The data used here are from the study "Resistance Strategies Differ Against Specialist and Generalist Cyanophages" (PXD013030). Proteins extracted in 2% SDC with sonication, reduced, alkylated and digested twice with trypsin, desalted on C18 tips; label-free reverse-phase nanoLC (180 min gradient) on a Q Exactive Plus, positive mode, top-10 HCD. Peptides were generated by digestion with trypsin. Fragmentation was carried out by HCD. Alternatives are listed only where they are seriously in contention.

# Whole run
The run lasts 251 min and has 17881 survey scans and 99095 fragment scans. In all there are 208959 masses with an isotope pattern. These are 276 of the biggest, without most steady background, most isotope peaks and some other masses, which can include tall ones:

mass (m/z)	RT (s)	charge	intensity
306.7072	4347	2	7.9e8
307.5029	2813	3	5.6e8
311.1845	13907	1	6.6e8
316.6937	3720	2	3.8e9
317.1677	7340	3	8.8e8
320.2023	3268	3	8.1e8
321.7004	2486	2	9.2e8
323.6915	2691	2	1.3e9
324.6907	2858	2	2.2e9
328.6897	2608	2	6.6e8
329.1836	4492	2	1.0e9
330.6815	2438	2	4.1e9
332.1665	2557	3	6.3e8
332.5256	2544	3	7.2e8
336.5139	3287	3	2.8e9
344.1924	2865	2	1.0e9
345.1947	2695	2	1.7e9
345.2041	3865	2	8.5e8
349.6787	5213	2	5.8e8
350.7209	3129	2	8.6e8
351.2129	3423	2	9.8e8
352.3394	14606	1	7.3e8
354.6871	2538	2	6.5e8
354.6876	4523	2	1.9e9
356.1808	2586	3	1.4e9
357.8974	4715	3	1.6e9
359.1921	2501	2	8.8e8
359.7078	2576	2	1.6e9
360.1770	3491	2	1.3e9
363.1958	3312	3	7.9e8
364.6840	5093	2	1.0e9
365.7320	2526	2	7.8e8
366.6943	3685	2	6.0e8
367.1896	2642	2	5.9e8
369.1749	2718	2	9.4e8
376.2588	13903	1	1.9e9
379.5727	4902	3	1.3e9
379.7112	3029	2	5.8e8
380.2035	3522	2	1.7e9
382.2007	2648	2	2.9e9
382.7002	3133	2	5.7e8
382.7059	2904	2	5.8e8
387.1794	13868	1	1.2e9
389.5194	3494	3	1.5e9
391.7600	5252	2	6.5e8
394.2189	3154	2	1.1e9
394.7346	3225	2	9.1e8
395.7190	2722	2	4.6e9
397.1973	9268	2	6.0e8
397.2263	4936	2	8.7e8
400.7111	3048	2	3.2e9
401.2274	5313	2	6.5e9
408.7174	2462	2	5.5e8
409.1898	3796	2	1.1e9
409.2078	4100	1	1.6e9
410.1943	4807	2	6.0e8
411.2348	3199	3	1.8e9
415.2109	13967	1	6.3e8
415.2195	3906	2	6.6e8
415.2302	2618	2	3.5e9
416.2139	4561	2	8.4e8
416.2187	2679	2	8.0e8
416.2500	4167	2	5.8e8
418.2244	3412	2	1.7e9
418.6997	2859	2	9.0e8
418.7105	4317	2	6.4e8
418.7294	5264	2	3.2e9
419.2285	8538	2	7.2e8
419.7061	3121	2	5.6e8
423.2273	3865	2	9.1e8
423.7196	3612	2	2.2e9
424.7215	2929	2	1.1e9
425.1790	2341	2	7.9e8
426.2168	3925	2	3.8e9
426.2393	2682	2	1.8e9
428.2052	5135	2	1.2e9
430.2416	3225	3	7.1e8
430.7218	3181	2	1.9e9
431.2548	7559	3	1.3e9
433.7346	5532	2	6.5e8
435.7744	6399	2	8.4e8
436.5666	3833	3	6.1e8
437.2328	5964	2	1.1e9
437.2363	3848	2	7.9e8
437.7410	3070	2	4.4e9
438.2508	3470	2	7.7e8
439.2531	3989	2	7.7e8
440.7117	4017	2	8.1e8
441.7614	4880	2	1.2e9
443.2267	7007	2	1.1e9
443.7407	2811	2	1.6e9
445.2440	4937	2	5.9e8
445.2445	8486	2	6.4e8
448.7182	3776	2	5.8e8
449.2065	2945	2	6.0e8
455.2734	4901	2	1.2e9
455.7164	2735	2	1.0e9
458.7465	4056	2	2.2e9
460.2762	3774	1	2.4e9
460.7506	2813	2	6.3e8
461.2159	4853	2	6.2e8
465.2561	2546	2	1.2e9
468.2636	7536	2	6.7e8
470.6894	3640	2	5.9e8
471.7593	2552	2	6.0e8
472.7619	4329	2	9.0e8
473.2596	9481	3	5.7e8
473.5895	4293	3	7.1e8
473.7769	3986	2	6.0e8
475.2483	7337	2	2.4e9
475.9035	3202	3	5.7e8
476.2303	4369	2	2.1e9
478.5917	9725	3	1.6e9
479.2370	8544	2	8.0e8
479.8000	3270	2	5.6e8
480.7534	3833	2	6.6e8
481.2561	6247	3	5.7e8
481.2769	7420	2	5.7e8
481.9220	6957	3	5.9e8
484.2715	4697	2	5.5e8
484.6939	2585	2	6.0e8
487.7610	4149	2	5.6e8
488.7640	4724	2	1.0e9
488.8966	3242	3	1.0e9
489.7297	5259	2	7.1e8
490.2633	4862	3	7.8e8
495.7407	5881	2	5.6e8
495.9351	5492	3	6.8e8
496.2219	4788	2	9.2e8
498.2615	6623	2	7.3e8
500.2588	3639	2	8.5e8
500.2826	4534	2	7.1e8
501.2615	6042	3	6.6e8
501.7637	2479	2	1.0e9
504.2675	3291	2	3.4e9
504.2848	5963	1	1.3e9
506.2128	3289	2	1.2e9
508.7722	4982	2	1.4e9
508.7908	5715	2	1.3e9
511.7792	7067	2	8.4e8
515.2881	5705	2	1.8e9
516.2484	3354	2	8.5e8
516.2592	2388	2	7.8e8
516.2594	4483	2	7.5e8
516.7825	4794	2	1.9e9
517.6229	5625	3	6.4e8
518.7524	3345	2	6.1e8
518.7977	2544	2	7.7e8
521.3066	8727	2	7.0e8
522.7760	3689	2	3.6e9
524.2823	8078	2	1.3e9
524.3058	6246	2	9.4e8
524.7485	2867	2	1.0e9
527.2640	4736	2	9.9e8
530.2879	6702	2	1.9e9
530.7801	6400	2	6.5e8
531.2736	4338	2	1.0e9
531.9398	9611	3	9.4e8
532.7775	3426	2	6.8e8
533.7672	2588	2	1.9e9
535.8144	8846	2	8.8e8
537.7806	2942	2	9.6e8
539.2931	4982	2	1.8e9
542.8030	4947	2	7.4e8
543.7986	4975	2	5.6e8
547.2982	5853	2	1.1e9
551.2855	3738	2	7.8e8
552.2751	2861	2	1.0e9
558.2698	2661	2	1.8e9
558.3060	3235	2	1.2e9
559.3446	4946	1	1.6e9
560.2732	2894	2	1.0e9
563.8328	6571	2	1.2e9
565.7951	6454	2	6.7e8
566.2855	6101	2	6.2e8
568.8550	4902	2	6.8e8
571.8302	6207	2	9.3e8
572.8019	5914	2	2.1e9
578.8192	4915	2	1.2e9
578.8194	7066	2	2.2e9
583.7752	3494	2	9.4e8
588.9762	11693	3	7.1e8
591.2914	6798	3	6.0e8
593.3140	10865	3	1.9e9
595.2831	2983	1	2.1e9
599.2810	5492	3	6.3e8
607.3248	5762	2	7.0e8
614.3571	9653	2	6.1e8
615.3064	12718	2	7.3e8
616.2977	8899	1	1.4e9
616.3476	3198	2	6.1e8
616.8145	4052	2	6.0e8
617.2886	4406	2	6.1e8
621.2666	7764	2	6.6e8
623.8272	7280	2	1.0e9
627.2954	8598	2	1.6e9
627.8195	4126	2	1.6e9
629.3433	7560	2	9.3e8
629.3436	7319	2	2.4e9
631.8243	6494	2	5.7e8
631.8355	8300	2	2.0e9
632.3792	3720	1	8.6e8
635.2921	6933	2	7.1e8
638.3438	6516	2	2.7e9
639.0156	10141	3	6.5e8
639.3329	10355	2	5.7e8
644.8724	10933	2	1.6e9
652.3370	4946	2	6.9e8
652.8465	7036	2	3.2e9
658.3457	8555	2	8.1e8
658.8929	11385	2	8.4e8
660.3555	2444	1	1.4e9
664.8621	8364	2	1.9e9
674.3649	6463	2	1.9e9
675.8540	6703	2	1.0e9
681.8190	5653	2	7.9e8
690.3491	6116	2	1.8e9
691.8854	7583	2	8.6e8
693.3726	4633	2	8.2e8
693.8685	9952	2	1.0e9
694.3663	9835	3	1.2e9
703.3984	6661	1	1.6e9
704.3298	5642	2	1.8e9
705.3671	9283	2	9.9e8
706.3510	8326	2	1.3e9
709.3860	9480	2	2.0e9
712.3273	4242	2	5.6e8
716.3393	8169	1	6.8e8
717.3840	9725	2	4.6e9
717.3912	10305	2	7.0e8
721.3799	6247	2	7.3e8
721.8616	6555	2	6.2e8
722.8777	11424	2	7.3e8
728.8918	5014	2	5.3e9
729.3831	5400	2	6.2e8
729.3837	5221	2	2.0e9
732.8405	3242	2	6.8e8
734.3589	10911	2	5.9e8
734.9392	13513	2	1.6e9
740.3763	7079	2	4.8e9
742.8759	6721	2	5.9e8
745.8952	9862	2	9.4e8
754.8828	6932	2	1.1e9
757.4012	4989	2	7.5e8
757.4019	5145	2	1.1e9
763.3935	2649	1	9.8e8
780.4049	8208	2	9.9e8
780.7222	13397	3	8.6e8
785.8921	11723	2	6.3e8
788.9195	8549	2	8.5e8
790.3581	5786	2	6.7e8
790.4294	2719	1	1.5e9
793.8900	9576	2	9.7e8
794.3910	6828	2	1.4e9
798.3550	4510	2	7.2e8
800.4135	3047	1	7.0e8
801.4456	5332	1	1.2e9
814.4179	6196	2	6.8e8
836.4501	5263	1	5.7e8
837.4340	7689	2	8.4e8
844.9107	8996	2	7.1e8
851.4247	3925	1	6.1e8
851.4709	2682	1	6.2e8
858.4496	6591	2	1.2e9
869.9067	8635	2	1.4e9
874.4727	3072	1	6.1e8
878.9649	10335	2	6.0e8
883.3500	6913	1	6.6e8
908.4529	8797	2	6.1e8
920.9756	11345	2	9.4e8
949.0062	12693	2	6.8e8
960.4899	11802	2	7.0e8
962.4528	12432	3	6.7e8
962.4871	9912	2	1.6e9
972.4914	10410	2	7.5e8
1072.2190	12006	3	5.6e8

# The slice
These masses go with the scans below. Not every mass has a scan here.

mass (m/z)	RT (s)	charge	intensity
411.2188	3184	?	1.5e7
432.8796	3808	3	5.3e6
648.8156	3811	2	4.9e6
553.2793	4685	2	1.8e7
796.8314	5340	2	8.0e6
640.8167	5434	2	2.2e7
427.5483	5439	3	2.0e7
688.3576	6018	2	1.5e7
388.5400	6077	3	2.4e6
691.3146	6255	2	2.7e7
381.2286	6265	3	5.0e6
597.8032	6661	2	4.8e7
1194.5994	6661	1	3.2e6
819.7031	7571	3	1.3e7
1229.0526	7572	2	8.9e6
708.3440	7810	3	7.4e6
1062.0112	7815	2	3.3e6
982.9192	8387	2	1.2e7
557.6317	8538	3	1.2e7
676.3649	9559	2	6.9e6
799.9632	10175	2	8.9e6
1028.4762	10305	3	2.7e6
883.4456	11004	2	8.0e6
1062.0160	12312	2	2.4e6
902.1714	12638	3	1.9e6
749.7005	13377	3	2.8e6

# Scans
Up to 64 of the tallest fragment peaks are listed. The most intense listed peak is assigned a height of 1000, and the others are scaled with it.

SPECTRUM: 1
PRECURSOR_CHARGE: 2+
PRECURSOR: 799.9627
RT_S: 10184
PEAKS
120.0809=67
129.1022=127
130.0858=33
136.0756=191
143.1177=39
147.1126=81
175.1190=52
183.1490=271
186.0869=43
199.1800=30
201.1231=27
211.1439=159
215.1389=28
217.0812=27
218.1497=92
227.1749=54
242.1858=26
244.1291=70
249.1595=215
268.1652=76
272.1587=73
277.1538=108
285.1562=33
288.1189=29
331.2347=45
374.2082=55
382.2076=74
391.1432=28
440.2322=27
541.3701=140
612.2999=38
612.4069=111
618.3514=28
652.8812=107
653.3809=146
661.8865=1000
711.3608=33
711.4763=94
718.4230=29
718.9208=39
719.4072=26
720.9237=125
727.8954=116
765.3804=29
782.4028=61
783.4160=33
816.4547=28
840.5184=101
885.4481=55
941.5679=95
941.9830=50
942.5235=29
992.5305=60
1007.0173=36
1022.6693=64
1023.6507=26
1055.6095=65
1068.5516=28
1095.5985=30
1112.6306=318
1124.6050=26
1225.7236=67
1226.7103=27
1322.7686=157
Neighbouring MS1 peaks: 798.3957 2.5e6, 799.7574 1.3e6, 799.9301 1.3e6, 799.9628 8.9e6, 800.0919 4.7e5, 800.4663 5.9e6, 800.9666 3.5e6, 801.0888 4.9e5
Top hit: YLPLGNTEVAPIIAK
Certainty: 0.99
Identified fragments: 661.8865 (y13^2) | 1112.6306 (y11) | 183.1490 (int(LP-CO)) | 249.1595 (a2) | 136.0756 (imm. Y) | 211.1439 (int(LP)) | 1322.7686 (y13) | 653.3809 (y13-H2O^2 13C) | 541.3701 (y5) | 129.1022 (y1-H2O) | 612.4069 (y6) | 277.1538 (b2) | 652.8812 (y13-H2O^2) | 840.5184 (y8) | 941.5679 (y9) | 711.4763 (y7) | 218.1497 (y2) | 147.1126 (y1) | 268.1652 (int(PLG)) | 382.2076 (int(PLGN)) | 1225.7236 (y12) | 1055.6095 (y10) | 374.2082 (b3) | 227.1749 (int(II)) | 331.2347 (y3) | 718.9208 (y14^2 13C) | 612.2999 (int(PLGNTE)) | 285.1562 (int(LGN)) | 130.0858 (y1-NH3) | 1095.5985 (y11-NH3) | 199.1800 (int(II-CO)) | 718.4230 (y14^2) | 201.1231 (y2-NH3)

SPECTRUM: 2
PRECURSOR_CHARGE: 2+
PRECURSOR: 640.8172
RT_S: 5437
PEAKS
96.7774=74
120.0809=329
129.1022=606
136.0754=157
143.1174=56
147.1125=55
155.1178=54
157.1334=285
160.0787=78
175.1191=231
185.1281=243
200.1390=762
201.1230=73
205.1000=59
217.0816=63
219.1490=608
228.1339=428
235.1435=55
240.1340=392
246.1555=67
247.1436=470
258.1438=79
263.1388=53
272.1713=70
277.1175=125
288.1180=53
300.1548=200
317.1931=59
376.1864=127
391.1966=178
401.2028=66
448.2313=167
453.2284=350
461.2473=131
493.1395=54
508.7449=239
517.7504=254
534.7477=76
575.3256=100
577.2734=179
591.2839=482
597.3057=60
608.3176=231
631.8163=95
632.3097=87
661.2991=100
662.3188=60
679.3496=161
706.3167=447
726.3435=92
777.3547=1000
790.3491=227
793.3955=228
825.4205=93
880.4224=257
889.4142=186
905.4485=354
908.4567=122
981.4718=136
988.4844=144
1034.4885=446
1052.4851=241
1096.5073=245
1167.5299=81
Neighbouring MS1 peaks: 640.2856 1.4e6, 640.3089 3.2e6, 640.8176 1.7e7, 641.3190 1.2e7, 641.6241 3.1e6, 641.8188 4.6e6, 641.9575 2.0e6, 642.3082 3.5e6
Top hit: VFEKAEEMAAR
Certainty: 0.99
Identified fragments: 777.3547 (y7) | 200.1390 (int(KA)) | 219.1490 (a2) | 591.2839 (y10^2) | 247.1436 (b2) | 706.3167 (y6) | 1034.4885 (y9) | 240.1340 (int(EK-H2O)) | 905.4485 (y8) | 453.2284 (y8^2) | 120.0809 (imm. F) | 517.7504 (y9^2) | 508.7449 (y9-H2O^2) | 175.1191 (y1) | 577.2734 (y5) | 448.2313 (y4) | 376.1864 (b3) | 277.1175 (int(FE)) | 631.8163 (precursor-H2O^2) | 632.3097 (precursor-NH3^2) | 258.1438 (int(EK)) | 246.1555 (y2) | 317.1931 (y3)

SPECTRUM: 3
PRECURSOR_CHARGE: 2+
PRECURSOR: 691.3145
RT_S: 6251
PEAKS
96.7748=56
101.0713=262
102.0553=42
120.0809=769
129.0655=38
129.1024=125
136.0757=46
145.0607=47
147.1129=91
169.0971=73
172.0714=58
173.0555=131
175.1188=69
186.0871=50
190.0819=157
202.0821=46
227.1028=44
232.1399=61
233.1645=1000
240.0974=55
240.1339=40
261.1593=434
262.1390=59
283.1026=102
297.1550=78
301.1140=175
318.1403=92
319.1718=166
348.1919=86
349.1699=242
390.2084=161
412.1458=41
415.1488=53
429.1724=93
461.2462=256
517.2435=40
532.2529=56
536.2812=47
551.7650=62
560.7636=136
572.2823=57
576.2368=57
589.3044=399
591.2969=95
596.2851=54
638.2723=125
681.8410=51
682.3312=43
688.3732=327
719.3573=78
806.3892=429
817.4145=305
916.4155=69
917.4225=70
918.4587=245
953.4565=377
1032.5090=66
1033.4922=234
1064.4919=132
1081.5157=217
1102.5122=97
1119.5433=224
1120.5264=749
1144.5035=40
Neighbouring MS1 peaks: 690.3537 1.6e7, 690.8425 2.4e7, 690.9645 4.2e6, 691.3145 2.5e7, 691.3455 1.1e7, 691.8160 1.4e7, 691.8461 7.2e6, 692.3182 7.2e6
Top hit: DGQQFSQELSDK
Certainty: 0.99
Identified fragments: 120.0809 (imm. F) | 806.3892 (y7) | 953.4565 (y8) | 101.0713 (imm. Q) | 349.1699 (y3) | 1081.5157 (y9) | 301.1140 (b3) | 1064.4919 (y9-NH3) | 173.0555 (b2) | 129.1024 (y1-H2O) | 283.1026 (b3-H2O) | 591.2969 (y5) | 429.1724 (b4) | 147.1129 (y1) | 719.3573 (y6) | 262.1390 (y2) | 576.2368 (b5) | 532.2529 (y9-H2O^2) | 596.2851 (y10-H2O^2) | 145.0607 (a2) | 102.0553 (imm. E) | 412.1458 (b4-NH3)
Another precursor seems to contribute: FLSNTEVQAASGR, charge 2, m/z 690.35; its peaks: 175.1188 (y1) | 232.1399 (y2) | 261.1593 (b2) | 319.1718 (y3) | 348.1919 (b3) | 390.2084 (y4) | 461.2462 (y5) | 589.3044 (y6) | 688.3732 (y7) | 817.4145 (y8) | 918.4587 (y9) | 1032.5090 (y10) | 1119.5433 (y11)

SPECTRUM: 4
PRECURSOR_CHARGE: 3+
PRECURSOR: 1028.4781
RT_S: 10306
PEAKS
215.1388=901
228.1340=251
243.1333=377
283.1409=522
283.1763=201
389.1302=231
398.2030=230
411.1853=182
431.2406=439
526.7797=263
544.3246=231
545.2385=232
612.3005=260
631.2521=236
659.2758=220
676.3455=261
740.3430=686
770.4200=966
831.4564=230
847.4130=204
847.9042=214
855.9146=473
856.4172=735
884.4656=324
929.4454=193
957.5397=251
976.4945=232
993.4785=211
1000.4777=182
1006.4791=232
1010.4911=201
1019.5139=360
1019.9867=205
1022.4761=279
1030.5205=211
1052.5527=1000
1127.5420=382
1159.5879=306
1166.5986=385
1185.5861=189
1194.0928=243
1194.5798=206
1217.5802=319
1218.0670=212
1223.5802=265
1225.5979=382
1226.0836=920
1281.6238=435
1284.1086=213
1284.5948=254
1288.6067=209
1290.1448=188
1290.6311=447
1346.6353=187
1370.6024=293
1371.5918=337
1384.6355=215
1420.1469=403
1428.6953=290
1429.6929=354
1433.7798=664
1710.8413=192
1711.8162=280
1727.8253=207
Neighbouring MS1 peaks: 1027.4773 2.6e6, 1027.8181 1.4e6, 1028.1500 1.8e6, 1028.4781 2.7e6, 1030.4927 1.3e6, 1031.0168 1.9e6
Top hit: EIADSDPGKYFM[+15.9949]PGQFDNPANPEIHFK picked at isotope +3
Certainty: 0.80
Other contenders: EIADSDP[+15.9949]GKYFMPGQFDNPANPEIHFK picked at isotope +3, 0.10
The fragments leave the site open.
Identified fragments (best match): 1052.5527 (y9) | 770.4200 (y6) | 215.1388 (a2) | 856.4172 (y15^2 13C) | 740.3430 (int(PGKYFM[+15.9949])) | 283.1409 (int(PGQ)) | 855.9146 (y15^2) | 431.2406 (y3) | 1281.6238 (y11) | 1166.5986 (y10) | 1225.5979 (y21^2) | 243.1333 (b2) | 1429.6929 (y12 13C) | 884.4656 (y7) | 1370.6024 (b12) | 1428.6953 (y12) | 526.7797 (y9^2) | 631.2521 (b6) | 545.2385 (int(PGQFD)) | 389.1302 (int(ADSD)) | 544.3246 (y4) | 398.2030 (int(DPGK)) | 659.2758 (int(PGQFDN)) | 847.4130 (y15-NH3^2) | 283.1763 (int(PGK)) | 929.4454 (y16^2) | 1710.8413 (y15) | 411.1853 (b4-H2O)

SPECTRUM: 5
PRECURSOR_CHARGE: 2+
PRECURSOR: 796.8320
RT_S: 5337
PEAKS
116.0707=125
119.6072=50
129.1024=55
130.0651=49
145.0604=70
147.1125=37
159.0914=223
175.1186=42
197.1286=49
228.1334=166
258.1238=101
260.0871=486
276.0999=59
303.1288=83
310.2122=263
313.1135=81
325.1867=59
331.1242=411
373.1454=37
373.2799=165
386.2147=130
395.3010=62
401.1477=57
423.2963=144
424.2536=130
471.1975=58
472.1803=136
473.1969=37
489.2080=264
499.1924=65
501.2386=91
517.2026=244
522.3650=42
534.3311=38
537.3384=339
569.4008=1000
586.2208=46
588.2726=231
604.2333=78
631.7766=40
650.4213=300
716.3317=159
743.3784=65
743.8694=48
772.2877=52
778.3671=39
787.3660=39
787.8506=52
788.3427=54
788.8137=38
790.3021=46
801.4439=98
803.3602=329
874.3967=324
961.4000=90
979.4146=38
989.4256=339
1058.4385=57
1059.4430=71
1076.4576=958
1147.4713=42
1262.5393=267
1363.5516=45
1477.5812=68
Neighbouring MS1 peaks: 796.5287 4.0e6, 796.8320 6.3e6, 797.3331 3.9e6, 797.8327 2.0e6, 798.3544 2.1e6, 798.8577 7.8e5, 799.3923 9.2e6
Top hit: SGDAWSDASQSDRNP
Certainty: 0.99
Identified fragments: 1076.4576 (y10) | 260.0871 (b3) | 331.1242 (b4) | 989.4256 (y9) | 803.3602 (y7) | 874.3967 (y8) | 1262.5393 (y11) | 489.2080 (a5) | 517.2026 (b5) | 588.2726 (y5) | 159.0914 (imm. W) | 716.3317 (y6) | 386.2147 (y3) | 116.0707 (y1) | 258.1238 (int(AW)) | 501.2386 (y4) | 303.1288 (a4) | 313.1135 (b4-H2O) | 604.2333 (b6) | 1059.4430 (y10-NH3) | 145.0604 (b2) | 1477.5812 (b14) | 499.1924 (b5-H2O) | 1058.4385 (y10-H2O) | 772.2877 (b8-H2O) | 790.3021 (b8) | 586.2208 (b6-H2O) | 1363.5516 (b13) | 631.7766 (y11^2)

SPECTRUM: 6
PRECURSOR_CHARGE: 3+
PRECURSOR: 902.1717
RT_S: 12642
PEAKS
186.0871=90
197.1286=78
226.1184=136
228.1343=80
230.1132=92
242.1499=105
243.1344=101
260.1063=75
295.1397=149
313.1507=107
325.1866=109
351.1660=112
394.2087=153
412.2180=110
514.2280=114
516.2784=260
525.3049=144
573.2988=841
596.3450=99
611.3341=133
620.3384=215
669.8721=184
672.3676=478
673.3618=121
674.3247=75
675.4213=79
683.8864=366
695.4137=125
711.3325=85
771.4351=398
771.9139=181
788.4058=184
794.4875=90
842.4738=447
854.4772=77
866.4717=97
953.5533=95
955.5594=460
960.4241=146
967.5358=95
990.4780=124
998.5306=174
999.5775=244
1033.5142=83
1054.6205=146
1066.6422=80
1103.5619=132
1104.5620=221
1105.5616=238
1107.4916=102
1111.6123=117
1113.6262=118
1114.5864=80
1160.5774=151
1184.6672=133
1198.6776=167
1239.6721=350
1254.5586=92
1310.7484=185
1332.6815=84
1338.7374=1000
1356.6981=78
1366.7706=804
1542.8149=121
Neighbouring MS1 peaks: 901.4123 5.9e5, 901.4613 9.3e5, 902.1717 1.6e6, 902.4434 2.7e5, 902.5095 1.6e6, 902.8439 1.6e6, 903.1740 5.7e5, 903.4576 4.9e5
Top hit: GQTVLDRLDLQVPAGSVLAVVGPSGAGK
Certainty: 0.90
Identified fragments: 1338.7374 (b12) | 573.2988 (y7) | 1366.7706 (y16) | 672.3676 (y8) | 955.5594 (y11) | 842.4738 (y10) | 771.4351 (y9) | 683.8864 (y16^2) | 1239.6721 (b11) | 516.2784 (y6) | 620.3384 (b11^2) | 1310.7484 (a12) | 669.8721 (b12^2) | 998.5306 (b9) | 1198.6776 (y14) | 1054.6205 (y12) | 525.3049 (int(PAGSVL)) | 226.1184 (int(PAG)) | 611.3341 (b11-H2O^2) | 1111.6123 (b10) | 412.2180 (int(PAGSV)) | 325.1866 (int(QVP)) | 313.1507 (int(PAGS)) | 242.1499 (int(LQ)) | 866.4717 (b8-NH3) | 967.5358 (b19^2) | 230.1132 (int(QT)) | 186.0871 (b2) | 228.1343 (int(QV)) | 197.1286 (int(VP))

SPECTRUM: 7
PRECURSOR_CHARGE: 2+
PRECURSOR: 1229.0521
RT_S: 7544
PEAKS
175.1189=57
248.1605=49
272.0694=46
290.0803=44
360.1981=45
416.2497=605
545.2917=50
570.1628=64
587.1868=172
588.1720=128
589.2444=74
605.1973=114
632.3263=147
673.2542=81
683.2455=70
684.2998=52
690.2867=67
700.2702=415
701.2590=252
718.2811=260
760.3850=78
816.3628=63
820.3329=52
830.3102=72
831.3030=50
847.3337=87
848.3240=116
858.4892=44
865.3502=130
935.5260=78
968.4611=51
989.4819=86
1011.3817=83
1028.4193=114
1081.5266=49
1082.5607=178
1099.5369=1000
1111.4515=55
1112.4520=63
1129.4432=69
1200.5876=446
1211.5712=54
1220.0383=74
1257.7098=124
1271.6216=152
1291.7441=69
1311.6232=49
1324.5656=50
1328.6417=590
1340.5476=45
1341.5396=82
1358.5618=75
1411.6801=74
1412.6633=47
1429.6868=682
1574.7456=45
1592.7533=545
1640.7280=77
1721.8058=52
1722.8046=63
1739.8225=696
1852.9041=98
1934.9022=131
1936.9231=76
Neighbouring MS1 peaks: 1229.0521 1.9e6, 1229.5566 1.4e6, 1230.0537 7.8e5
Top hit: EC[+57.0215]SNNIFYTGATPNQQSEPATK
Certainty: 0.99
Identified fragments: 1099.5369 (y10) | 1739.8225 (y16) | 1429.6868 (y14) | 416.2497 (y4) | 1328.6417 (y13) | 1592.7533 (y15) | 1200.5876 (y11) | 700.2702 (b6-H2O) | 718.2811 (b6) | 701.2590 (b6-NH3) | 587.1868 (b5-H2O) | 1271.6216 (y12) | 632.3263 (y6) | 865.3502 (b7) | 588.1720 (b5-NH3) | 848.3240 (b7-NH3) | 605.1973 (b5) | 1028.4193 (b8) | 1852.9041 (y17) | 847.3337 (b7-H2O) | 1011.3817 (b8-NH3) | 1341.5396 (b12-NH3) | 760.3850 (y7) | 1358.5618 (b12) | 1411.6801 (y14-H2O) | 1220.0383 (precursor-H2O^2) | 690.2867 (a6) | 1722.8046 (y16-NH3) | 1112.4520 (b9-H2O 13C) | 1111.4515 (b9-H2O) | 1721.8058 (y16-H2O) | 545.2917 (y5) | 248.1605 (y2) | 1081.5266 (y10-H2O) | 1311.6232 (y13-NH3) | 1412.6633 (y14-NH3) | 272.0694 (b2-H2O) | 1574.7456 (y15-H2O) | 1340.5476 (b12-H2O) | 290.0803 (b2)

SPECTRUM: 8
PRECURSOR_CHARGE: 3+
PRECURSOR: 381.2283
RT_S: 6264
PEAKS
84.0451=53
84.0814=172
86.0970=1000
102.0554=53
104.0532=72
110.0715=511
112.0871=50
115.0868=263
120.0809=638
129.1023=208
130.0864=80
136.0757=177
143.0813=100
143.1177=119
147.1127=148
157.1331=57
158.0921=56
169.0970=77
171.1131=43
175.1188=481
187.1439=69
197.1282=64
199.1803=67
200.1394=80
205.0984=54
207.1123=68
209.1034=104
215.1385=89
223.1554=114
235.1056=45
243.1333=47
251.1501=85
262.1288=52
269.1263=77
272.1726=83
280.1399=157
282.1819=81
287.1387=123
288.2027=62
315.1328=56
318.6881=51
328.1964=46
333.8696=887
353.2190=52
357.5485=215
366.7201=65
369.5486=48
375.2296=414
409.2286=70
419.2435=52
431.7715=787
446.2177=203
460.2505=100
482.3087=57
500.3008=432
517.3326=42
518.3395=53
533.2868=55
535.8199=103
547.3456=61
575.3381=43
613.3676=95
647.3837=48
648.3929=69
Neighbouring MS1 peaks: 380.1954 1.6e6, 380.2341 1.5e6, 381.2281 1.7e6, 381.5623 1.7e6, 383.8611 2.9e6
Top hit: AAHIIARPHR
Certainty: 0.99
Identified fragments: 86.0970 (imm. L/I) | 333.8696 (y8^3) | 431.7715 (y7^2) | 110.0715 (imm. H) | 175.1188 (y1) | 500.3008 (y8^2) | 375.2296 (y6^2) | 115.0868 (a2) | 357.5485 (y9^3) | 280.1399 (b3) | 223.1554 (int(HI-CO)) | 209.1034 (int(AH)) | 535.8199 (y9^2) | 143.0813 (b2) | 251.1501 (int(HI)) | 409.2286 (y3) | 366.7201 (y6-NH3^2) | 158.0921 (y1-NH3) | 262.1288 (b3-H2O) | 318.6881 (y5^2) | 112.0871 (imm. R-NH3)

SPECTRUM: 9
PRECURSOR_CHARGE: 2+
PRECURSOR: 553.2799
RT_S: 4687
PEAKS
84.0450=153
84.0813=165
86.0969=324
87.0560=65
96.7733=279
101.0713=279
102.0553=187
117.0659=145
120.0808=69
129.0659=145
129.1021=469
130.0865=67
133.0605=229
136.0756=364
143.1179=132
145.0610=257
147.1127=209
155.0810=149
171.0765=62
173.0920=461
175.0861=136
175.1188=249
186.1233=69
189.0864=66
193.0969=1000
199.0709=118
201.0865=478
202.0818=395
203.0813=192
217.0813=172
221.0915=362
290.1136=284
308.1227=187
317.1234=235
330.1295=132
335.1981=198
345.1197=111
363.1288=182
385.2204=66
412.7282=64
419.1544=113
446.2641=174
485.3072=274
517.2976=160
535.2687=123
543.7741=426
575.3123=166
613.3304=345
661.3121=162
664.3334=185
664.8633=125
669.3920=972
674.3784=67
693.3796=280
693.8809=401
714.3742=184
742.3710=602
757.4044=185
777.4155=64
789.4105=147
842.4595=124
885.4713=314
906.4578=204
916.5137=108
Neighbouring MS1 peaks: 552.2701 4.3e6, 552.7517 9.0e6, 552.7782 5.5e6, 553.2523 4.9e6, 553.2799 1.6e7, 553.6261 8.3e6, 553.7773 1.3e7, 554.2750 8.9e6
Top hit: GYSEPSPIQK
Certainty: 0.99
Identified fragments: 193.0969 (a2) | 669.3920 (y6) | 129.1021 (y1-H2O) | 136.0756 (imm. Y) | 221.0915 (b2) | 86.0969 (imm. L/I) | 885.4713 (y8) | 290.1136 (b3-H2O) | 101.0713 (imm. Q) | 485.3072 (y4) | 147.1127 (y1) | 335.1981 (y6^2) | 203.0813 (b2-H2O) | 102.0553 (imm. E) | 308.1227 (b3) | 84.0813 (imm. K-NH3) | 84.0450 (imm. E-H2O) | 419.1544 (b4-H2O) | 130.0865 (y1-NH3)
Another precursor seems to contribute: AEELM[+15.9949]AAVEK, charge 2, m/z 553.77; its peaks: 201.0865 (b2) | 330.1295 (b3) | 517.2976 (y5) | 664.3334 (y6) | 777.4155 (y7) | 906.4578 (y8)

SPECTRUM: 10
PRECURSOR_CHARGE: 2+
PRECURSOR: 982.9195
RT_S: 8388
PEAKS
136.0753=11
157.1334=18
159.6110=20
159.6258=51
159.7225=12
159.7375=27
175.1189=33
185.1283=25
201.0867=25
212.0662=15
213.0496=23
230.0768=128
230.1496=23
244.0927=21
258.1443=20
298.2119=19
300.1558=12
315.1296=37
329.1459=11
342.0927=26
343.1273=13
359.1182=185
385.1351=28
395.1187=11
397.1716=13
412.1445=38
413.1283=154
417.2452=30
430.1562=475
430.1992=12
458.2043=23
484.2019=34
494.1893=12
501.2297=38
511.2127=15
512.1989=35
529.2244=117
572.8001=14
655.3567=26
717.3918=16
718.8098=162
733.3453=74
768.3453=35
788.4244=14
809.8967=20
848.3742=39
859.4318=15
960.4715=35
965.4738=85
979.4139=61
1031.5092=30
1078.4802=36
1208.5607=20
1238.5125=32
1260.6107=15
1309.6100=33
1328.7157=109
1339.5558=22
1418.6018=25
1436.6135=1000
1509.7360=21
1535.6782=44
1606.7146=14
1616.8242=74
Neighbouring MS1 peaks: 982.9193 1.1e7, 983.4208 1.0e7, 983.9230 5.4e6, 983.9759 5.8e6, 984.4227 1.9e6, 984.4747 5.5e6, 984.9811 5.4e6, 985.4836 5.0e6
Top hit: DNEAVPTC[+57.0215]VMDSNDLER
Certainty: 0.99
Identified fragments: 1436.6135 (y12) | 430.1562 (b4) | 359.1182 (b3) | 718.8098 (y12^2) | 413.1283 (b4-NH3) | 230.0768 (b2) | 529.2244 (b5) | 733.3453 (y6) | 979.4139 (y8) | 1535.6782 (y13) | 848.3742 (y7) | 501.2297 (a5) | 412.1445 (b4-H2O) | 315.1296 (int(NEA)) | 1078.4802 (y9) | 768.3453 (y13^2) | 512.1989 (b5-NH3) | 175.1189 (y1) | 1238.5125 (y10) | 417.2452 (y3) | 342.0927 (b3-NH3) | 1418.6018 (y12-H2O) | 201.0867 (int(EA)) | 458.2043 (int(VPTC[+57.0215])) | 213.0496 (b2-NH3) | 1339.5558 (y11) | 244.0927 (int(NE)) | 511.2127 (b5-H2O) | 212.0662 (b2-H2O) | 1606.7146 (y14) | 300.1558 (int(EAV))

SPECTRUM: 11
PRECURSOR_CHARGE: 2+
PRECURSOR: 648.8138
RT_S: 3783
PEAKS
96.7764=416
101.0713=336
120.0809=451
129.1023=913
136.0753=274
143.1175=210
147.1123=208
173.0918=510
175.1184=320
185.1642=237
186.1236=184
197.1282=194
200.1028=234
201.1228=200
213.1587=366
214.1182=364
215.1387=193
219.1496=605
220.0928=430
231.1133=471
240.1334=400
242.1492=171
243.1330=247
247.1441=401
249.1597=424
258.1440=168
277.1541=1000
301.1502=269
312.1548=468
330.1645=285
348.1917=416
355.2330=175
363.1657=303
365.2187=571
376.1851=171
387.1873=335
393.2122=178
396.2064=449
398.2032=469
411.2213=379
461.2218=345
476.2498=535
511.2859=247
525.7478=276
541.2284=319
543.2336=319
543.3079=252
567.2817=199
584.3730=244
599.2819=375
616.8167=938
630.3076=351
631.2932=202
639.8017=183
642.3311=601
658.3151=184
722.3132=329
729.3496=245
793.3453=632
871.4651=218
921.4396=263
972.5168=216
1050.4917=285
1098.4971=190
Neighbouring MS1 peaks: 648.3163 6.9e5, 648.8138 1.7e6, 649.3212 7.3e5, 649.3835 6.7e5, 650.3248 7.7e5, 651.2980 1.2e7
Relative to scan 2, this peptide measures about 15.99 Da heavier. Recurring here: scan 2's b2, b3 and y1. Moved by the same mass, divided by the ion's charge: that scan's y6 to 722.3132, y7 to 793.3453, y8 to 921.4396, y8^2 to 461.2218, y9 to 1050.4917.
Top hit: VFEKAEEM[+15.9949]AAR
Certainty: 0.99
Identified fragments: 616.8167 (precursor-CH4SO^2) | 793.3453 (y7) | 219.1496 (a2) | 476.2498 (int(FEKA)) | 120.0809 (imm. F) | 348.1917 (a3) | 247.1441 (b2) | 599.2819 (y10^2) | 461.2218 (y8^2) | 722.3132 (y6) | 175.1184 (y1) | 1050.4917 (y9) | 525.7478 (y9^2) | 921.4396 (y8) | 729.3496 (y7-CH4SO) | 567.2817 (y10-CH4SO^2) | 658.3151 (y6-CH4SO) | 639.8017 (precursor-H2O^2) | 376.1851 (b3)

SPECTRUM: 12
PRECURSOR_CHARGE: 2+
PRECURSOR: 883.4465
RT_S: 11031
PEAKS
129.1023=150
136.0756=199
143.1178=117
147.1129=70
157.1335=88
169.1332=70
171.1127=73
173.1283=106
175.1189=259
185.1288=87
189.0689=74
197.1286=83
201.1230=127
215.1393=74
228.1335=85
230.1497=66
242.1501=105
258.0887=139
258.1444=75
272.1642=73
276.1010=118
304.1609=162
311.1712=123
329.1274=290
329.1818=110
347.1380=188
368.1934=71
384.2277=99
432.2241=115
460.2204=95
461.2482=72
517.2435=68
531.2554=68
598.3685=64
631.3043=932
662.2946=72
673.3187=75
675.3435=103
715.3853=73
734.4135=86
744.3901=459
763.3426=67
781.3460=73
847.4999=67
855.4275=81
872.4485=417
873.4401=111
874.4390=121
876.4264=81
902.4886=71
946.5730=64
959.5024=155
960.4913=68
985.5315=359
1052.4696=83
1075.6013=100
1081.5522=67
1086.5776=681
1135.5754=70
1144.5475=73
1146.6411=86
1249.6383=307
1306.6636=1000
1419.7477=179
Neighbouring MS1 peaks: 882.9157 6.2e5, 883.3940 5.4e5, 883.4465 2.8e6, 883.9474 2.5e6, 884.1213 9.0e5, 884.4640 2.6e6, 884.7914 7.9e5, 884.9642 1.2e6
Top hit: GMSALGYTLQLPTEER
Certainty: 0.99
Identified fragments: 1306.6636 (y11) | 631.3043 (y5) | 1086.5776 (y9) | 744.3901 (y6) | 872.4485 (y7) | 985.5315 (y8) | 1249.6383 (y10) | 329.1274 (b4-H2O) | 175.1189 (y1) | 136.0756 (imm. Y) | 347.1380 (b4) | 1419.7477 (y12) | 304.1609 (y2) | 258.0887 (b3-H2O) | 874.4390 (precursor-H2O^2) | 276.1010 (b3) | 143.1178 (int(LG-CO)) | 432.2241 (a5) | 329.1818 (int(SALG)) | 242.1501 (int(LQ)) | 460.2204 (b5) | 157.1335 (int(AL-CO)) | 185.1288 (int(AL)) | 197.1286 (int(TL-H2O)) | 876.4264 (b9-H2O) | 855.4275 (y7-NH3) | 215.1393 (int(TL)) | 189.0689 (b2) | 171.1127 (int(LG)) | 662.2946 (b7-H2O) | 1135.5754 (b11) | 517.2435 (b6) | 763.3426 (b8-H2O)

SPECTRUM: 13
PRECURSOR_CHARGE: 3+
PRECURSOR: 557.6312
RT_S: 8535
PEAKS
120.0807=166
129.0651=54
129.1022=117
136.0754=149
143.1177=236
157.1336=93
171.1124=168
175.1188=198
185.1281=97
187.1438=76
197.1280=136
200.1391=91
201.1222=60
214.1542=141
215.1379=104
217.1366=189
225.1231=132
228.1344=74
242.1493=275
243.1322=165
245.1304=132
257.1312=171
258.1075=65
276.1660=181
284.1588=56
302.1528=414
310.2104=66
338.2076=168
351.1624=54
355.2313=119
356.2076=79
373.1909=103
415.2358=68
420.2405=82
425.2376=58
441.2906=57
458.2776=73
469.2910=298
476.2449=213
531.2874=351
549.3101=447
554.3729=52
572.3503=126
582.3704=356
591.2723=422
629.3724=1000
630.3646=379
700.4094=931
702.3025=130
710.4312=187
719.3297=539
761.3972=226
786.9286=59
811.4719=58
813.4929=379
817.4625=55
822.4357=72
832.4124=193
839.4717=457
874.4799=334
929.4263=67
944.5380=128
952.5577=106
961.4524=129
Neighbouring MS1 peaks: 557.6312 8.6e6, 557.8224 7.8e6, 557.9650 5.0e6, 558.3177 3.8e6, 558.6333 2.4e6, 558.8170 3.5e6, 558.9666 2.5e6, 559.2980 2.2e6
Top hit: RQAILQELQDAETR
Certainty: 0.99
Identified fragments: 719.3297 (y6) | 839.4717 (b7) | 591.2723 (y5) | 582.3704 (b5) | 469.2910 (b4) | 476.2449 (y4) | 175.1188 (y1) | 832.4124 (y7) | 710.4312 (b6) | 276.1660 (y2) | 702.3025 (y6-NH3) | 961.4524 (y8) | 355.2313 (int(ILQ)) | 952.5577 (b8) | 420.2405 (b7^2) | 356.2076 (b3) | 822.4357 (b7-NH3) | 811.4719 (a7) | 441.2906 (a4) | 351.1624 (y6-H2O^2) | 554.3729 (a5)
Another precursor seems to contribute: GIMLAGGGALVR, charge 2, m/z 557.82; its peaks: 171.1124 (b2) | 302.1528 (b3) | 415.2358 (b4) | 572.3503 (y6) | 629.3724 (y7) | 700.4094 (y8) | 813.4929 (y9) | 944.5380 (y10)

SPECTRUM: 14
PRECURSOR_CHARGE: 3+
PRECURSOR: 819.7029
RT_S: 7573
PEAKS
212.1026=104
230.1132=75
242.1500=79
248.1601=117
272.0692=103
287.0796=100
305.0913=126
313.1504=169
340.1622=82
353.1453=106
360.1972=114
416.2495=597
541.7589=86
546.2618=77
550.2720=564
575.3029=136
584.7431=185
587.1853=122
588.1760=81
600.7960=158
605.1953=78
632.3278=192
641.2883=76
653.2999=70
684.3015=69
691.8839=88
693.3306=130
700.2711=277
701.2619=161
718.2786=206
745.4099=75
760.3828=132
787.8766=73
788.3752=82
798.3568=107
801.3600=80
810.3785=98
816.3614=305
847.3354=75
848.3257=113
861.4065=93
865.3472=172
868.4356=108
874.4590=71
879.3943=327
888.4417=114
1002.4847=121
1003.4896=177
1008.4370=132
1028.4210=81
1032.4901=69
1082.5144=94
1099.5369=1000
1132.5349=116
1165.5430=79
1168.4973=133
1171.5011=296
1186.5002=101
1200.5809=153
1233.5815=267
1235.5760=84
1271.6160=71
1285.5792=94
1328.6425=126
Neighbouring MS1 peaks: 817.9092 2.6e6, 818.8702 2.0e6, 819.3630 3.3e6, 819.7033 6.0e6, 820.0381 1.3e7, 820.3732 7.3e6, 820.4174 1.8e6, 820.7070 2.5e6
Same neutral mass as scan 7, in a different charge state and at about the same time. The peaks in common include scan 7's y2, y4, y6, y7, y10, y11, y12 and y13.
Top hit: EC[+57.0215]SNNIFYTGATPNQQSEPATK
Certainty: 0.99
Identified fragments: 1099.5369 (y10) | 416.2495 (y4) | 550.2720 (y10^2) | 700.2711 (b6-H2O) | 718.2786 (b6) | 632.3278 (y6) | 865.3472 (b7) | 313.1504 (int(TPN)) | 701.2619 (b6-NH3) | 600.7960 (y11^2) | 1200.5809 (y11) | 760.3828 (y7) | 1328.6425 (y13) | 587.1853 (b5-H2O) | 1002.4847 (y9) | 248.1601 (y2) | 888.4417 (y8) | 848.3257 (b7-NH3) | 212.1026 (int(PN)) | 272.0692 (b2-H2O) | 1082.5144 (y10-NH3) | 861.4065 (y16-H2O^2) | 541.7589 (y10-NH3^2) | 788.3752 (y15-H2O^2 13C) | 340.1622 (int(PNQ)) | 1028.4210 (b8) | 588.1760 (b5-NH3) | 605.1953 (b5) | 230.1132 (int(TGA)) | 847.3354 (b7-H2O) | 787.8766 (y15-H2O^2) | 1271.6160 (y12) | 1032.4901 (y19-NH3^2)

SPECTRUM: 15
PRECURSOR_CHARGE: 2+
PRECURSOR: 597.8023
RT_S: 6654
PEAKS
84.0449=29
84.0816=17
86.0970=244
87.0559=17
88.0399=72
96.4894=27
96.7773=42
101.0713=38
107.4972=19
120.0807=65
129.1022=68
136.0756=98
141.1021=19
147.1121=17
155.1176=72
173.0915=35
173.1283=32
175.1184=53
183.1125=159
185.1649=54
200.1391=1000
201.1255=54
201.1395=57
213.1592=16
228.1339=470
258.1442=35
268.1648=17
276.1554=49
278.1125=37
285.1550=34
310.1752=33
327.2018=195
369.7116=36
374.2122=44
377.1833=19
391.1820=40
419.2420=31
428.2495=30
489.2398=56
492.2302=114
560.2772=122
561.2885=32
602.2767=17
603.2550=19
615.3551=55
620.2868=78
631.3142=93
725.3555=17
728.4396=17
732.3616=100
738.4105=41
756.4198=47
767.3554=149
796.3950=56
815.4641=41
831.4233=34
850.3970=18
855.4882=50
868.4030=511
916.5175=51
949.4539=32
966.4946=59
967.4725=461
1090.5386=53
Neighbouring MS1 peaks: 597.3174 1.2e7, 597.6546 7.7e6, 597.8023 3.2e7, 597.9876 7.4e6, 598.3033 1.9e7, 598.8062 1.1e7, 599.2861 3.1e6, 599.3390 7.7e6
Top hit: NLVTFQTDEK
Certainty: 0.99
Identified fragments: 200.1391 (a2) | 868.4030 (y7) | 228.1339 (b2) | 967.4725 (y8) | 86.0970 (imm. L/I) | 327.2018 (b3) | 767.3554 (y6) | 492.2302 (y4) | 620.2868 (y5) | 88.0399 (imm. D) | 129.1022 (y1-H2O) | 120.0807 (imm. F) | 185.1649 (int(LV-CO)) | 276.1554 (y2) | 391.1820 (y3) | 101.0713 (imm. Q) | 258.1442 (y2-H2O) | 310.1752 (b3-NH3) | 949.4539 (y8-H2O) | 428.2495 (b4) | 84.0449 (imm. E-H2O) | 377.1833 (int(TFQ)) | 603.2550 (y5-NH3) | 850.3970 (y7-H2O) | 87.0559 (a1) | 602.2767 (y5-H2O) | 84.0816 (imm. K-NH3) | 147.1121 (y1) | 213.1592 (int(LV))

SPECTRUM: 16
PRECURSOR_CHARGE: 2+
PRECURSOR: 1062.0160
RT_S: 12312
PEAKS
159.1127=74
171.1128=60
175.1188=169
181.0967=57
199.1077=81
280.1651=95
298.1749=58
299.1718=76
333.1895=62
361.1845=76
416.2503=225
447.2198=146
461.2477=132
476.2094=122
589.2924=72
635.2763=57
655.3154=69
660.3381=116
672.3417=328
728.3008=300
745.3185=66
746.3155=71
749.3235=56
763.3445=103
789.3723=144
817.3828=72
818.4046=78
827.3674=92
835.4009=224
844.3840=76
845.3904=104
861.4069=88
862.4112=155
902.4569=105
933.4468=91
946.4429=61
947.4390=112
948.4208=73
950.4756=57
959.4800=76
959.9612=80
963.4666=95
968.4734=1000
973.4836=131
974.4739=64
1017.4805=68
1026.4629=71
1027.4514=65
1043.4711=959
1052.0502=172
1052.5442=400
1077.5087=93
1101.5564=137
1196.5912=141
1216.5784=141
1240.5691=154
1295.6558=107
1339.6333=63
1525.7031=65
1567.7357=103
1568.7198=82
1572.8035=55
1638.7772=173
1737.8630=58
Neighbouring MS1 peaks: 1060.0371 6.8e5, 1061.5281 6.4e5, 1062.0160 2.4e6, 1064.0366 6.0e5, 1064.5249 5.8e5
Top hit: VAQEAVDAVYNQYPNGATGR
Certainty: 0.99
Identified fragments: 672.3417 (y7) | 835.4009 (y8) | 175.1188 (y1) | 1240.5691 (y11) | 461.2477 (y5) | 963.4666 (y9) | 1077.5087 (y10) | 299.1718 (b3) | 655.3154 (y7-NH3) | 1525.7031 (y14) | 1339.6333 (y12) | 333.1895 (y3) | 946.4429 (y9-NH3) | 171.1128 (b2)

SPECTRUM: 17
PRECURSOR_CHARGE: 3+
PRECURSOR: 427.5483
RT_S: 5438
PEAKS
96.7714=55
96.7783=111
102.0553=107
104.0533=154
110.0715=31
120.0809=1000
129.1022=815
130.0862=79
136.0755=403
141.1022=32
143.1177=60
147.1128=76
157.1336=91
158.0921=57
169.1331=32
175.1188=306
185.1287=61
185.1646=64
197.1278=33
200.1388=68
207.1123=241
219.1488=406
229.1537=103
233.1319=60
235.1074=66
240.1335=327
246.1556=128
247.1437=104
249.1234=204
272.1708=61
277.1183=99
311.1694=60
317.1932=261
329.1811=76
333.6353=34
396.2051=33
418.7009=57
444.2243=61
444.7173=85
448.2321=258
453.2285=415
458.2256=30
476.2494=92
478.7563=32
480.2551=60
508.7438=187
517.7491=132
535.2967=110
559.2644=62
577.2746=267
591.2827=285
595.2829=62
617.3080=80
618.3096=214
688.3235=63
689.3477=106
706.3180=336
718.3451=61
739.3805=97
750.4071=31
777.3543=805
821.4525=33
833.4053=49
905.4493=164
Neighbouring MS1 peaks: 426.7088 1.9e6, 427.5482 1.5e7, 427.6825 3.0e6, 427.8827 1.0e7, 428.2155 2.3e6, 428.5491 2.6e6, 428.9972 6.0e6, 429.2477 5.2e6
Same neutral mass as scan 2, at another charge and at about the same time. Recurring here: that scan's y4, y5, y6, y7, y8, y8^2, y9^2 and y10^2.
Top hit: VFEKAEEMAAR
Certainty: 0.99
Identified fragments: 120.0809 (imm. F) | 777.3543 (y7) | 453.2285 (y8^2) | 219.1488 (a2) | 706.3180 (y6) | 175.1188 (y1) | 591.2827 (y10^2) | 577.2746 (y5) | 317.1932 (y3) | 448.2321 (y4) | 249.1234 (int(FE-CO)) | 508.7438 (y9-H2O^2) | 905.4493 (y8) | 104.0533 (imm. M) | 517.7491 (y9^2) | 246.1556 (y2) | 102.0553 (imm. E) | 247.1437 (b2) | 277.1183 (int(FE)) | 476.2494 (int(FEKA)) | 444.7173 (y8-NH3^2) | 329.1811 (int(EKA)) | 200.1388 (int(KA)) | 559.2644 (y5-H2O) | 444.2243 (y8-H2O^2) | 311.1694 (int(EKA-H2O)) | 158.0921 (y1-NH3) | 833.4053 (b7) | 458.2256 (int(EKAE))

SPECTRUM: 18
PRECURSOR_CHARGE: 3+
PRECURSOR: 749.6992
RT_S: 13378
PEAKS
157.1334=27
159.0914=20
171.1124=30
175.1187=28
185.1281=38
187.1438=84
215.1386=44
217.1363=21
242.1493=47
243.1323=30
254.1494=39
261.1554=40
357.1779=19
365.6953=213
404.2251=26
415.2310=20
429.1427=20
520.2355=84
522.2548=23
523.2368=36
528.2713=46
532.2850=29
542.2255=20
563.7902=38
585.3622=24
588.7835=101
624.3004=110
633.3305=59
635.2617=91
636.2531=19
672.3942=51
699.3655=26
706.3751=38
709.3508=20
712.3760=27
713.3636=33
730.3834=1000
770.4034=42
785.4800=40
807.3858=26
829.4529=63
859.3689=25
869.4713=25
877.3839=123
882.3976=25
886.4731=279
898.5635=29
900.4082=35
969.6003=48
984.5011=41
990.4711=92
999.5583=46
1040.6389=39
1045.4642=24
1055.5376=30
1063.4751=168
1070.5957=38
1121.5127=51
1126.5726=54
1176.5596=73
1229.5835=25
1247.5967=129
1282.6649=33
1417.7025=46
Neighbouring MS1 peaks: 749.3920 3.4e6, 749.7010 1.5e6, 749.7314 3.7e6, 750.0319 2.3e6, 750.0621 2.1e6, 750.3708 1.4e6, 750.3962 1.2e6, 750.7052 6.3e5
Top hit: LSALDQAAVDAAMLELDGSDNK
Certainty: 0.99
Identified fragments: 877.3839 (y8) | 990.4711 (y9) | 635.2617 (y6) | 520.2355 (y5) | 1126.5726 (b12) | 1121.5127 (y10) | 770.4034 (b8) | 984.5011 (b10) | 261.1554 (y2) | 254.1494 (b3-H2O) | 1055.5376 (b11) | 699.3655 (b7) | 869.4713 (b9)

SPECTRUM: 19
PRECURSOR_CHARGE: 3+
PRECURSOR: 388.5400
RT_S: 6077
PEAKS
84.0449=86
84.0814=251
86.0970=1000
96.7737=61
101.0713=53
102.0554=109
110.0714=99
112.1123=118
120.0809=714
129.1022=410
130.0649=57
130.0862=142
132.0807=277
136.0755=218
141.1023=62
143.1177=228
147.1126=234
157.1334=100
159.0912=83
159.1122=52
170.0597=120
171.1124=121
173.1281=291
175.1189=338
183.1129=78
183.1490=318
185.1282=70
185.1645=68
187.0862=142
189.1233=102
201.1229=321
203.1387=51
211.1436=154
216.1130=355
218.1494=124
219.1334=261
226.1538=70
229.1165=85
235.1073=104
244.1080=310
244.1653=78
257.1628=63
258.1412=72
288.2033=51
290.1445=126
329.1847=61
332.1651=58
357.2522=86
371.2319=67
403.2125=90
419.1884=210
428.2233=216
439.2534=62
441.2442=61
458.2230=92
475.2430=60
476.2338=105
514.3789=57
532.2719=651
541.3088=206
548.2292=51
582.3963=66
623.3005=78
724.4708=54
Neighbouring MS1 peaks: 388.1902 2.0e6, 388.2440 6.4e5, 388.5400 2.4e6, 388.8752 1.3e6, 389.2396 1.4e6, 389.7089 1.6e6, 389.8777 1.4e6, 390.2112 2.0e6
Top hit: [+57.0215]-VRDLFEEAK
Certainty: 0.65
Other contenders: VRD[+57.0215]LFEEAK, 0.05
The fragments leave the site open.
Identified fragments (best match): 86.0970 (imm. L/I) | 120.0809 (imm. F) | 129.1022 (a1) | 201.1229 (y2-NH3) | 84.0814 (imm. K-NH3) | 147.1126 (y1) | 428.2233 (b3) | 541.3088 (b4) | 130.0862 (y1-NH3) | 218.1494 (y2) | 102.0554 (imm. E) | 476.2338 (y4) | 458.2230 (y4-H2O) | 84.0449 (imm. E-H2O) | 623.3005 (y5) | 329.1847 (y3-H2O)

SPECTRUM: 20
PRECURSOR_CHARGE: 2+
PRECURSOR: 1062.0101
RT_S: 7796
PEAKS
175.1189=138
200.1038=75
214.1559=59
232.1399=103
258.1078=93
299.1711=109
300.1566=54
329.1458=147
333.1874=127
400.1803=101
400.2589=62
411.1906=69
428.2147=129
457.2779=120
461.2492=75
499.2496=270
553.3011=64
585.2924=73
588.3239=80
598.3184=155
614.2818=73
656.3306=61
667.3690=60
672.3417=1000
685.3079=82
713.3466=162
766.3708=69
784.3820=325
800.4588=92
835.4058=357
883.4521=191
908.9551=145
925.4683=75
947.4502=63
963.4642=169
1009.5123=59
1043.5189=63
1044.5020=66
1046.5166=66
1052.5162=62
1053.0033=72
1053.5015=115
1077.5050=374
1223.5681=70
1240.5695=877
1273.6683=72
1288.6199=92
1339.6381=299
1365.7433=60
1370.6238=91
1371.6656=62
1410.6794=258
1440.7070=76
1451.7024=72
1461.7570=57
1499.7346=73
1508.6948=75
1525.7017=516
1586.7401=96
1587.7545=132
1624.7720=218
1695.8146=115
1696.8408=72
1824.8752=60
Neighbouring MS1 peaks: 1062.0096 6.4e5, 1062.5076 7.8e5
Same precursor as scan 16, but 75 min earlier. The peaks in common include scan 16's y5, y7, y8, y9, y10, y11, y12 and y14.
Top hit: VAQEAVDAVYNQYPNGATGR
Certainty: 0.99
Identified fragments: 672.3417 (y7) | 1240.5695 (y11) | 1525.7017 (y14) | 1077.5050 (y10) | 835.4058 (y8) | 784.3820 (b8) | 1339.6381 (y12) | 499.2496 (b5) | 1410.6794 (y13) | 1624.7720 (y15) | 883.4521 (b9) | 963.4642 (y9) | 713.3466 (b7) | 598.3184 (b6) | 329.1458 (int(AQE)) | 175.1189 (y1) | 428.2147 (b4) | 333.1874 (y3) | 1695.8146 (y16) | 1053.5015 (precursor-NH3^2) | 299.1711 (b3) | 232.1399 (y2) | 400.1803 (int(AQEA)) | 258.1078 (int(QE)) | 1288.6199 (b12) | 200.1038 (int(AQ)) | 461.2492 (y5) | 1053.0033 (precursor-H2O^2) | 411.1906 (b4-NH3) | 766.3708 (b8-H2O) | 1046.5166 (b10) | 300.1566 (int(EAV))

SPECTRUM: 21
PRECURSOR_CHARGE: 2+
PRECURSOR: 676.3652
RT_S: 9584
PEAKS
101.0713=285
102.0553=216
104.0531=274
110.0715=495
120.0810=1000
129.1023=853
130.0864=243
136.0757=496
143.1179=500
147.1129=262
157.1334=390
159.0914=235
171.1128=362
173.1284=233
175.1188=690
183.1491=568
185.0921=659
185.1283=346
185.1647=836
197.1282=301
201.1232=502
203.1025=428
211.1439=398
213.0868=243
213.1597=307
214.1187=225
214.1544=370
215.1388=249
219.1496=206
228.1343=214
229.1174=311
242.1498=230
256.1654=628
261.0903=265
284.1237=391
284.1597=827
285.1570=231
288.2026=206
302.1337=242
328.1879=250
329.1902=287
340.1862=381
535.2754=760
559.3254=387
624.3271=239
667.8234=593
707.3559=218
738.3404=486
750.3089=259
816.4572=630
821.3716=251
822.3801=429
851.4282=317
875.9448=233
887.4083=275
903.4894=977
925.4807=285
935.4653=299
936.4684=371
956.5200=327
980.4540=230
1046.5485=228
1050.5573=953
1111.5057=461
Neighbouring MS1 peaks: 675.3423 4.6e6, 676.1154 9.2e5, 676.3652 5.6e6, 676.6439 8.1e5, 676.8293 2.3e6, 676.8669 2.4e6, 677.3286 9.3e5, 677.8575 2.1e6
Top hit: TTVFSGSIAEAIR
Certainty: 0.99
Identified fragments: 120.0810 (imm. F) | 903.4894 (y9) | 1050.5573 (y10) | 284.1597 (b3-H2O) | 175.1188 (y1) | 185.0921 (b2-H2O) | 816.4572 (y8) | 203.1025 (b2) | 559.3254 (y5) | 102.0553 (imm. E) | 288.2026 (y2)

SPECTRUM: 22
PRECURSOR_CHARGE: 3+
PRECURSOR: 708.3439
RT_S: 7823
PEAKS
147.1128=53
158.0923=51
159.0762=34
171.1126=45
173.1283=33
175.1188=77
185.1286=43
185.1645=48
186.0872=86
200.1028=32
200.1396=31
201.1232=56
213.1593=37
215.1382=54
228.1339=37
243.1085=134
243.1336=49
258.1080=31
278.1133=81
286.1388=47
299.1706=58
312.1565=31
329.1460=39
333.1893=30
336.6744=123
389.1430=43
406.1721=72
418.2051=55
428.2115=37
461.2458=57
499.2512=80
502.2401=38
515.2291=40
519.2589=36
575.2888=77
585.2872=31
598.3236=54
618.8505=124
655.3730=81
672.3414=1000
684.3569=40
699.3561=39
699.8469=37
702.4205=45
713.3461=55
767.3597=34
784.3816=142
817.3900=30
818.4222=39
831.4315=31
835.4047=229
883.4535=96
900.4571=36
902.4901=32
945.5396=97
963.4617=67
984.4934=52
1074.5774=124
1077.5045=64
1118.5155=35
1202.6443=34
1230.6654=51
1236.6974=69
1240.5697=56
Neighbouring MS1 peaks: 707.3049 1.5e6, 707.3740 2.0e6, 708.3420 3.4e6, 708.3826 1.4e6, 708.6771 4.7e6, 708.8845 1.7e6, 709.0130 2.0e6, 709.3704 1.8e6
Same neutral mass as scan 20, in a different charge state and at about the same time. Shared peaks include that scan's y1, y3, y5, y7, y8, y9, y10 and y11.
Top hit: VAQEAVDAVYNQYPNGATGR
Certainty: 0.99
Identified fragments: 672.3414 (y7) | 835.4047 (y8) | 784.3816 (b8) | 243.1085 (int(NQ)) | 336.6744 (y7^2) | 883.4535 (b9) | 278.1133 (int(YN)) | 499.2512 (b5) | 175.1188 (y1) | 575.2888 (y6) | 406.1721 (int(YNQ)) | 963.4617 (y9) | 1077.5045 (y10) | 299.1706 (b3) | 461.2458 (y5) | 1240.5697 (y11) | 418.2051 (y8^2) | 713.3461 (b7) | 598.3236 (b6) | 158.0923 (y1-NH3) | 286.1388 (int(AVD)) | 171.1126 (b2) | 329.1460 (int(AQE)) | 428.2115 (b4) | 159.0762 (int(TG)) | 767.3597 (b8-NH3) | 200.1028 (int(AQ)) | 258.1080 (int(QE)) | 817.3900 (y8-H2O) | 333.1893 (y3)

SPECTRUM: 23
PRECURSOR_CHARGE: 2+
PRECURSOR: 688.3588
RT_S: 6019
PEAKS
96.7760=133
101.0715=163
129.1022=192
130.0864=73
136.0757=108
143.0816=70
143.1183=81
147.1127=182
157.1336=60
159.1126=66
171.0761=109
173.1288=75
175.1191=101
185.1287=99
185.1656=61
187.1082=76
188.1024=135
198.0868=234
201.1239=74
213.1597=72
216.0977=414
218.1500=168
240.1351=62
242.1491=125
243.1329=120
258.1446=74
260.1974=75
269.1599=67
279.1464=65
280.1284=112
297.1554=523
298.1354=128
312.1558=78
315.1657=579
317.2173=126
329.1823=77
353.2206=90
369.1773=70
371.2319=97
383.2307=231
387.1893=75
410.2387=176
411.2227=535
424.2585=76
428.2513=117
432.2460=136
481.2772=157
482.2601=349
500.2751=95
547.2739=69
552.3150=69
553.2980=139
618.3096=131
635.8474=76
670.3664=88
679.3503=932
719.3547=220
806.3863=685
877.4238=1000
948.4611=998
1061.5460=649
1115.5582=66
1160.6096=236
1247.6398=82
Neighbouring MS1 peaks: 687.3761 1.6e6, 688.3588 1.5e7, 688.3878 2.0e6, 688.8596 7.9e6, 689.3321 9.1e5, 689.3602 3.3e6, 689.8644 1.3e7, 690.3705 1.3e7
Top hit: QSVLAASTADDVAK
Certainty: 0.99
Identified fragments: 877.4238 (y9) | 948.4611 (y10) | 679.3503 (precursor-H2O^2) | 806.3863 (y8) | 1061.5460 (y11) | 315.1657 (b3) | 411.2227 (b4-NH3) | 297.1554 (b3-H2O) | 216.0977 (b2) | 482.2601 (b5-NH3) | 1160.6096 (y12) | 198.0868 (b2-H2O) | 719.3547 (y7) | 129.1022 (y1-H2O) | 147.1127 (y1) | 410.2387 (b4-H2O) | 218.1500 (y2) | 101.0715 (a1) | 481.2772 (b5-H2O) | 553.2980 (b6-NH3) | 432.2460 (y4) | 188.1024 (a2) | 618.3096 (y6) | 298.1354 (b3-NH3) | 317.2173 (y3) | 428.2513 (b4) | 185.1287 (int(LA)) | 1247.6398 (y13) | 187.1082 (int(SV)) | 201.1239 (y2-NH3) | 130.0864 (y1-NH3) | 213.1597 (int(VL)) | 143.0816 (int(AA)) | 552.3150 (b6-H2O) | 547.2739 (y5) | 159.1126 (int(SV-CO)) | 185.1656 (int(VL-CO)) | 157.1336 (int(LA-CO))

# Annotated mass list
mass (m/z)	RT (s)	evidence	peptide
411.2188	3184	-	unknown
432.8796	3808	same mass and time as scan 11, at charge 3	VFEKAEEM[+15.9949]AAR
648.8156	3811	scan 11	VFEKAEEM[+15.9949]AAR
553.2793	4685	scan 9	GYSEPSPIQK
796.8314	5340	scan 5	SGDAWSDASQSDRNP
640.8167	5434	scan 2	VFEKAEEMAAR
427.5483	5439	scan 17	VFEKAEEMAAR
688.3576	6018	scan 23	QSVLAASTADDVAK
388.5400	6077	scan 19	[+57.0215]-VRDLFEEAK (uncertain)
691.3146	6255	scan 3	DGQQFSQELSDK
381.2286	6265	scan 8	AAHIIARPHR
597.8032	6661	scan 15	NLVTFQTDEK
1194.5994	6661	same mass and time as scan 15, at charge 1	NLVTFQTDEK
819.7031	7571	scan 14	EC[+57.0215]SNNIFYTGATPNQQSEPATK
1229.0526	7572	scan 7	EC[+57.0215]SNNIFYTGATPNQQSEPATK
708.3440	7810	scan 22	VAQEAVDAVYNQYPNGATGR
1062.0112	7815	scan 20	VAQEAVDAVYNQYPNGATGR
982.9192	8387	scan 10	DNEAVPTC[+57.0215]VMDSNDLER
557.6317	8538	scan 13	RQAILQELQDAETR
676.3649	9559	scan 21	TTVFSGSIAEAIR
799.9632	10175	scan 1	YLPLGNTEVAPIIAK
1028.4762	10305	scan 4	EIADSDPGKYFM[+15.9949]PGQFDNPANPEIHFK picked at isotope +3 (site uncertain)
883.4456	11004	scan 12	GMSALGYTLQLPTEER
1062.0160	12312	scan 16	VAQEAVDAVYNQYPNGATGR
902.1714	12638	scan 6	GQTVLDRLDLQVPAGSVLAVVGPSGAGK
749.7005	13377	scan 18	LSALDQAAVDAAMLELDGSDNK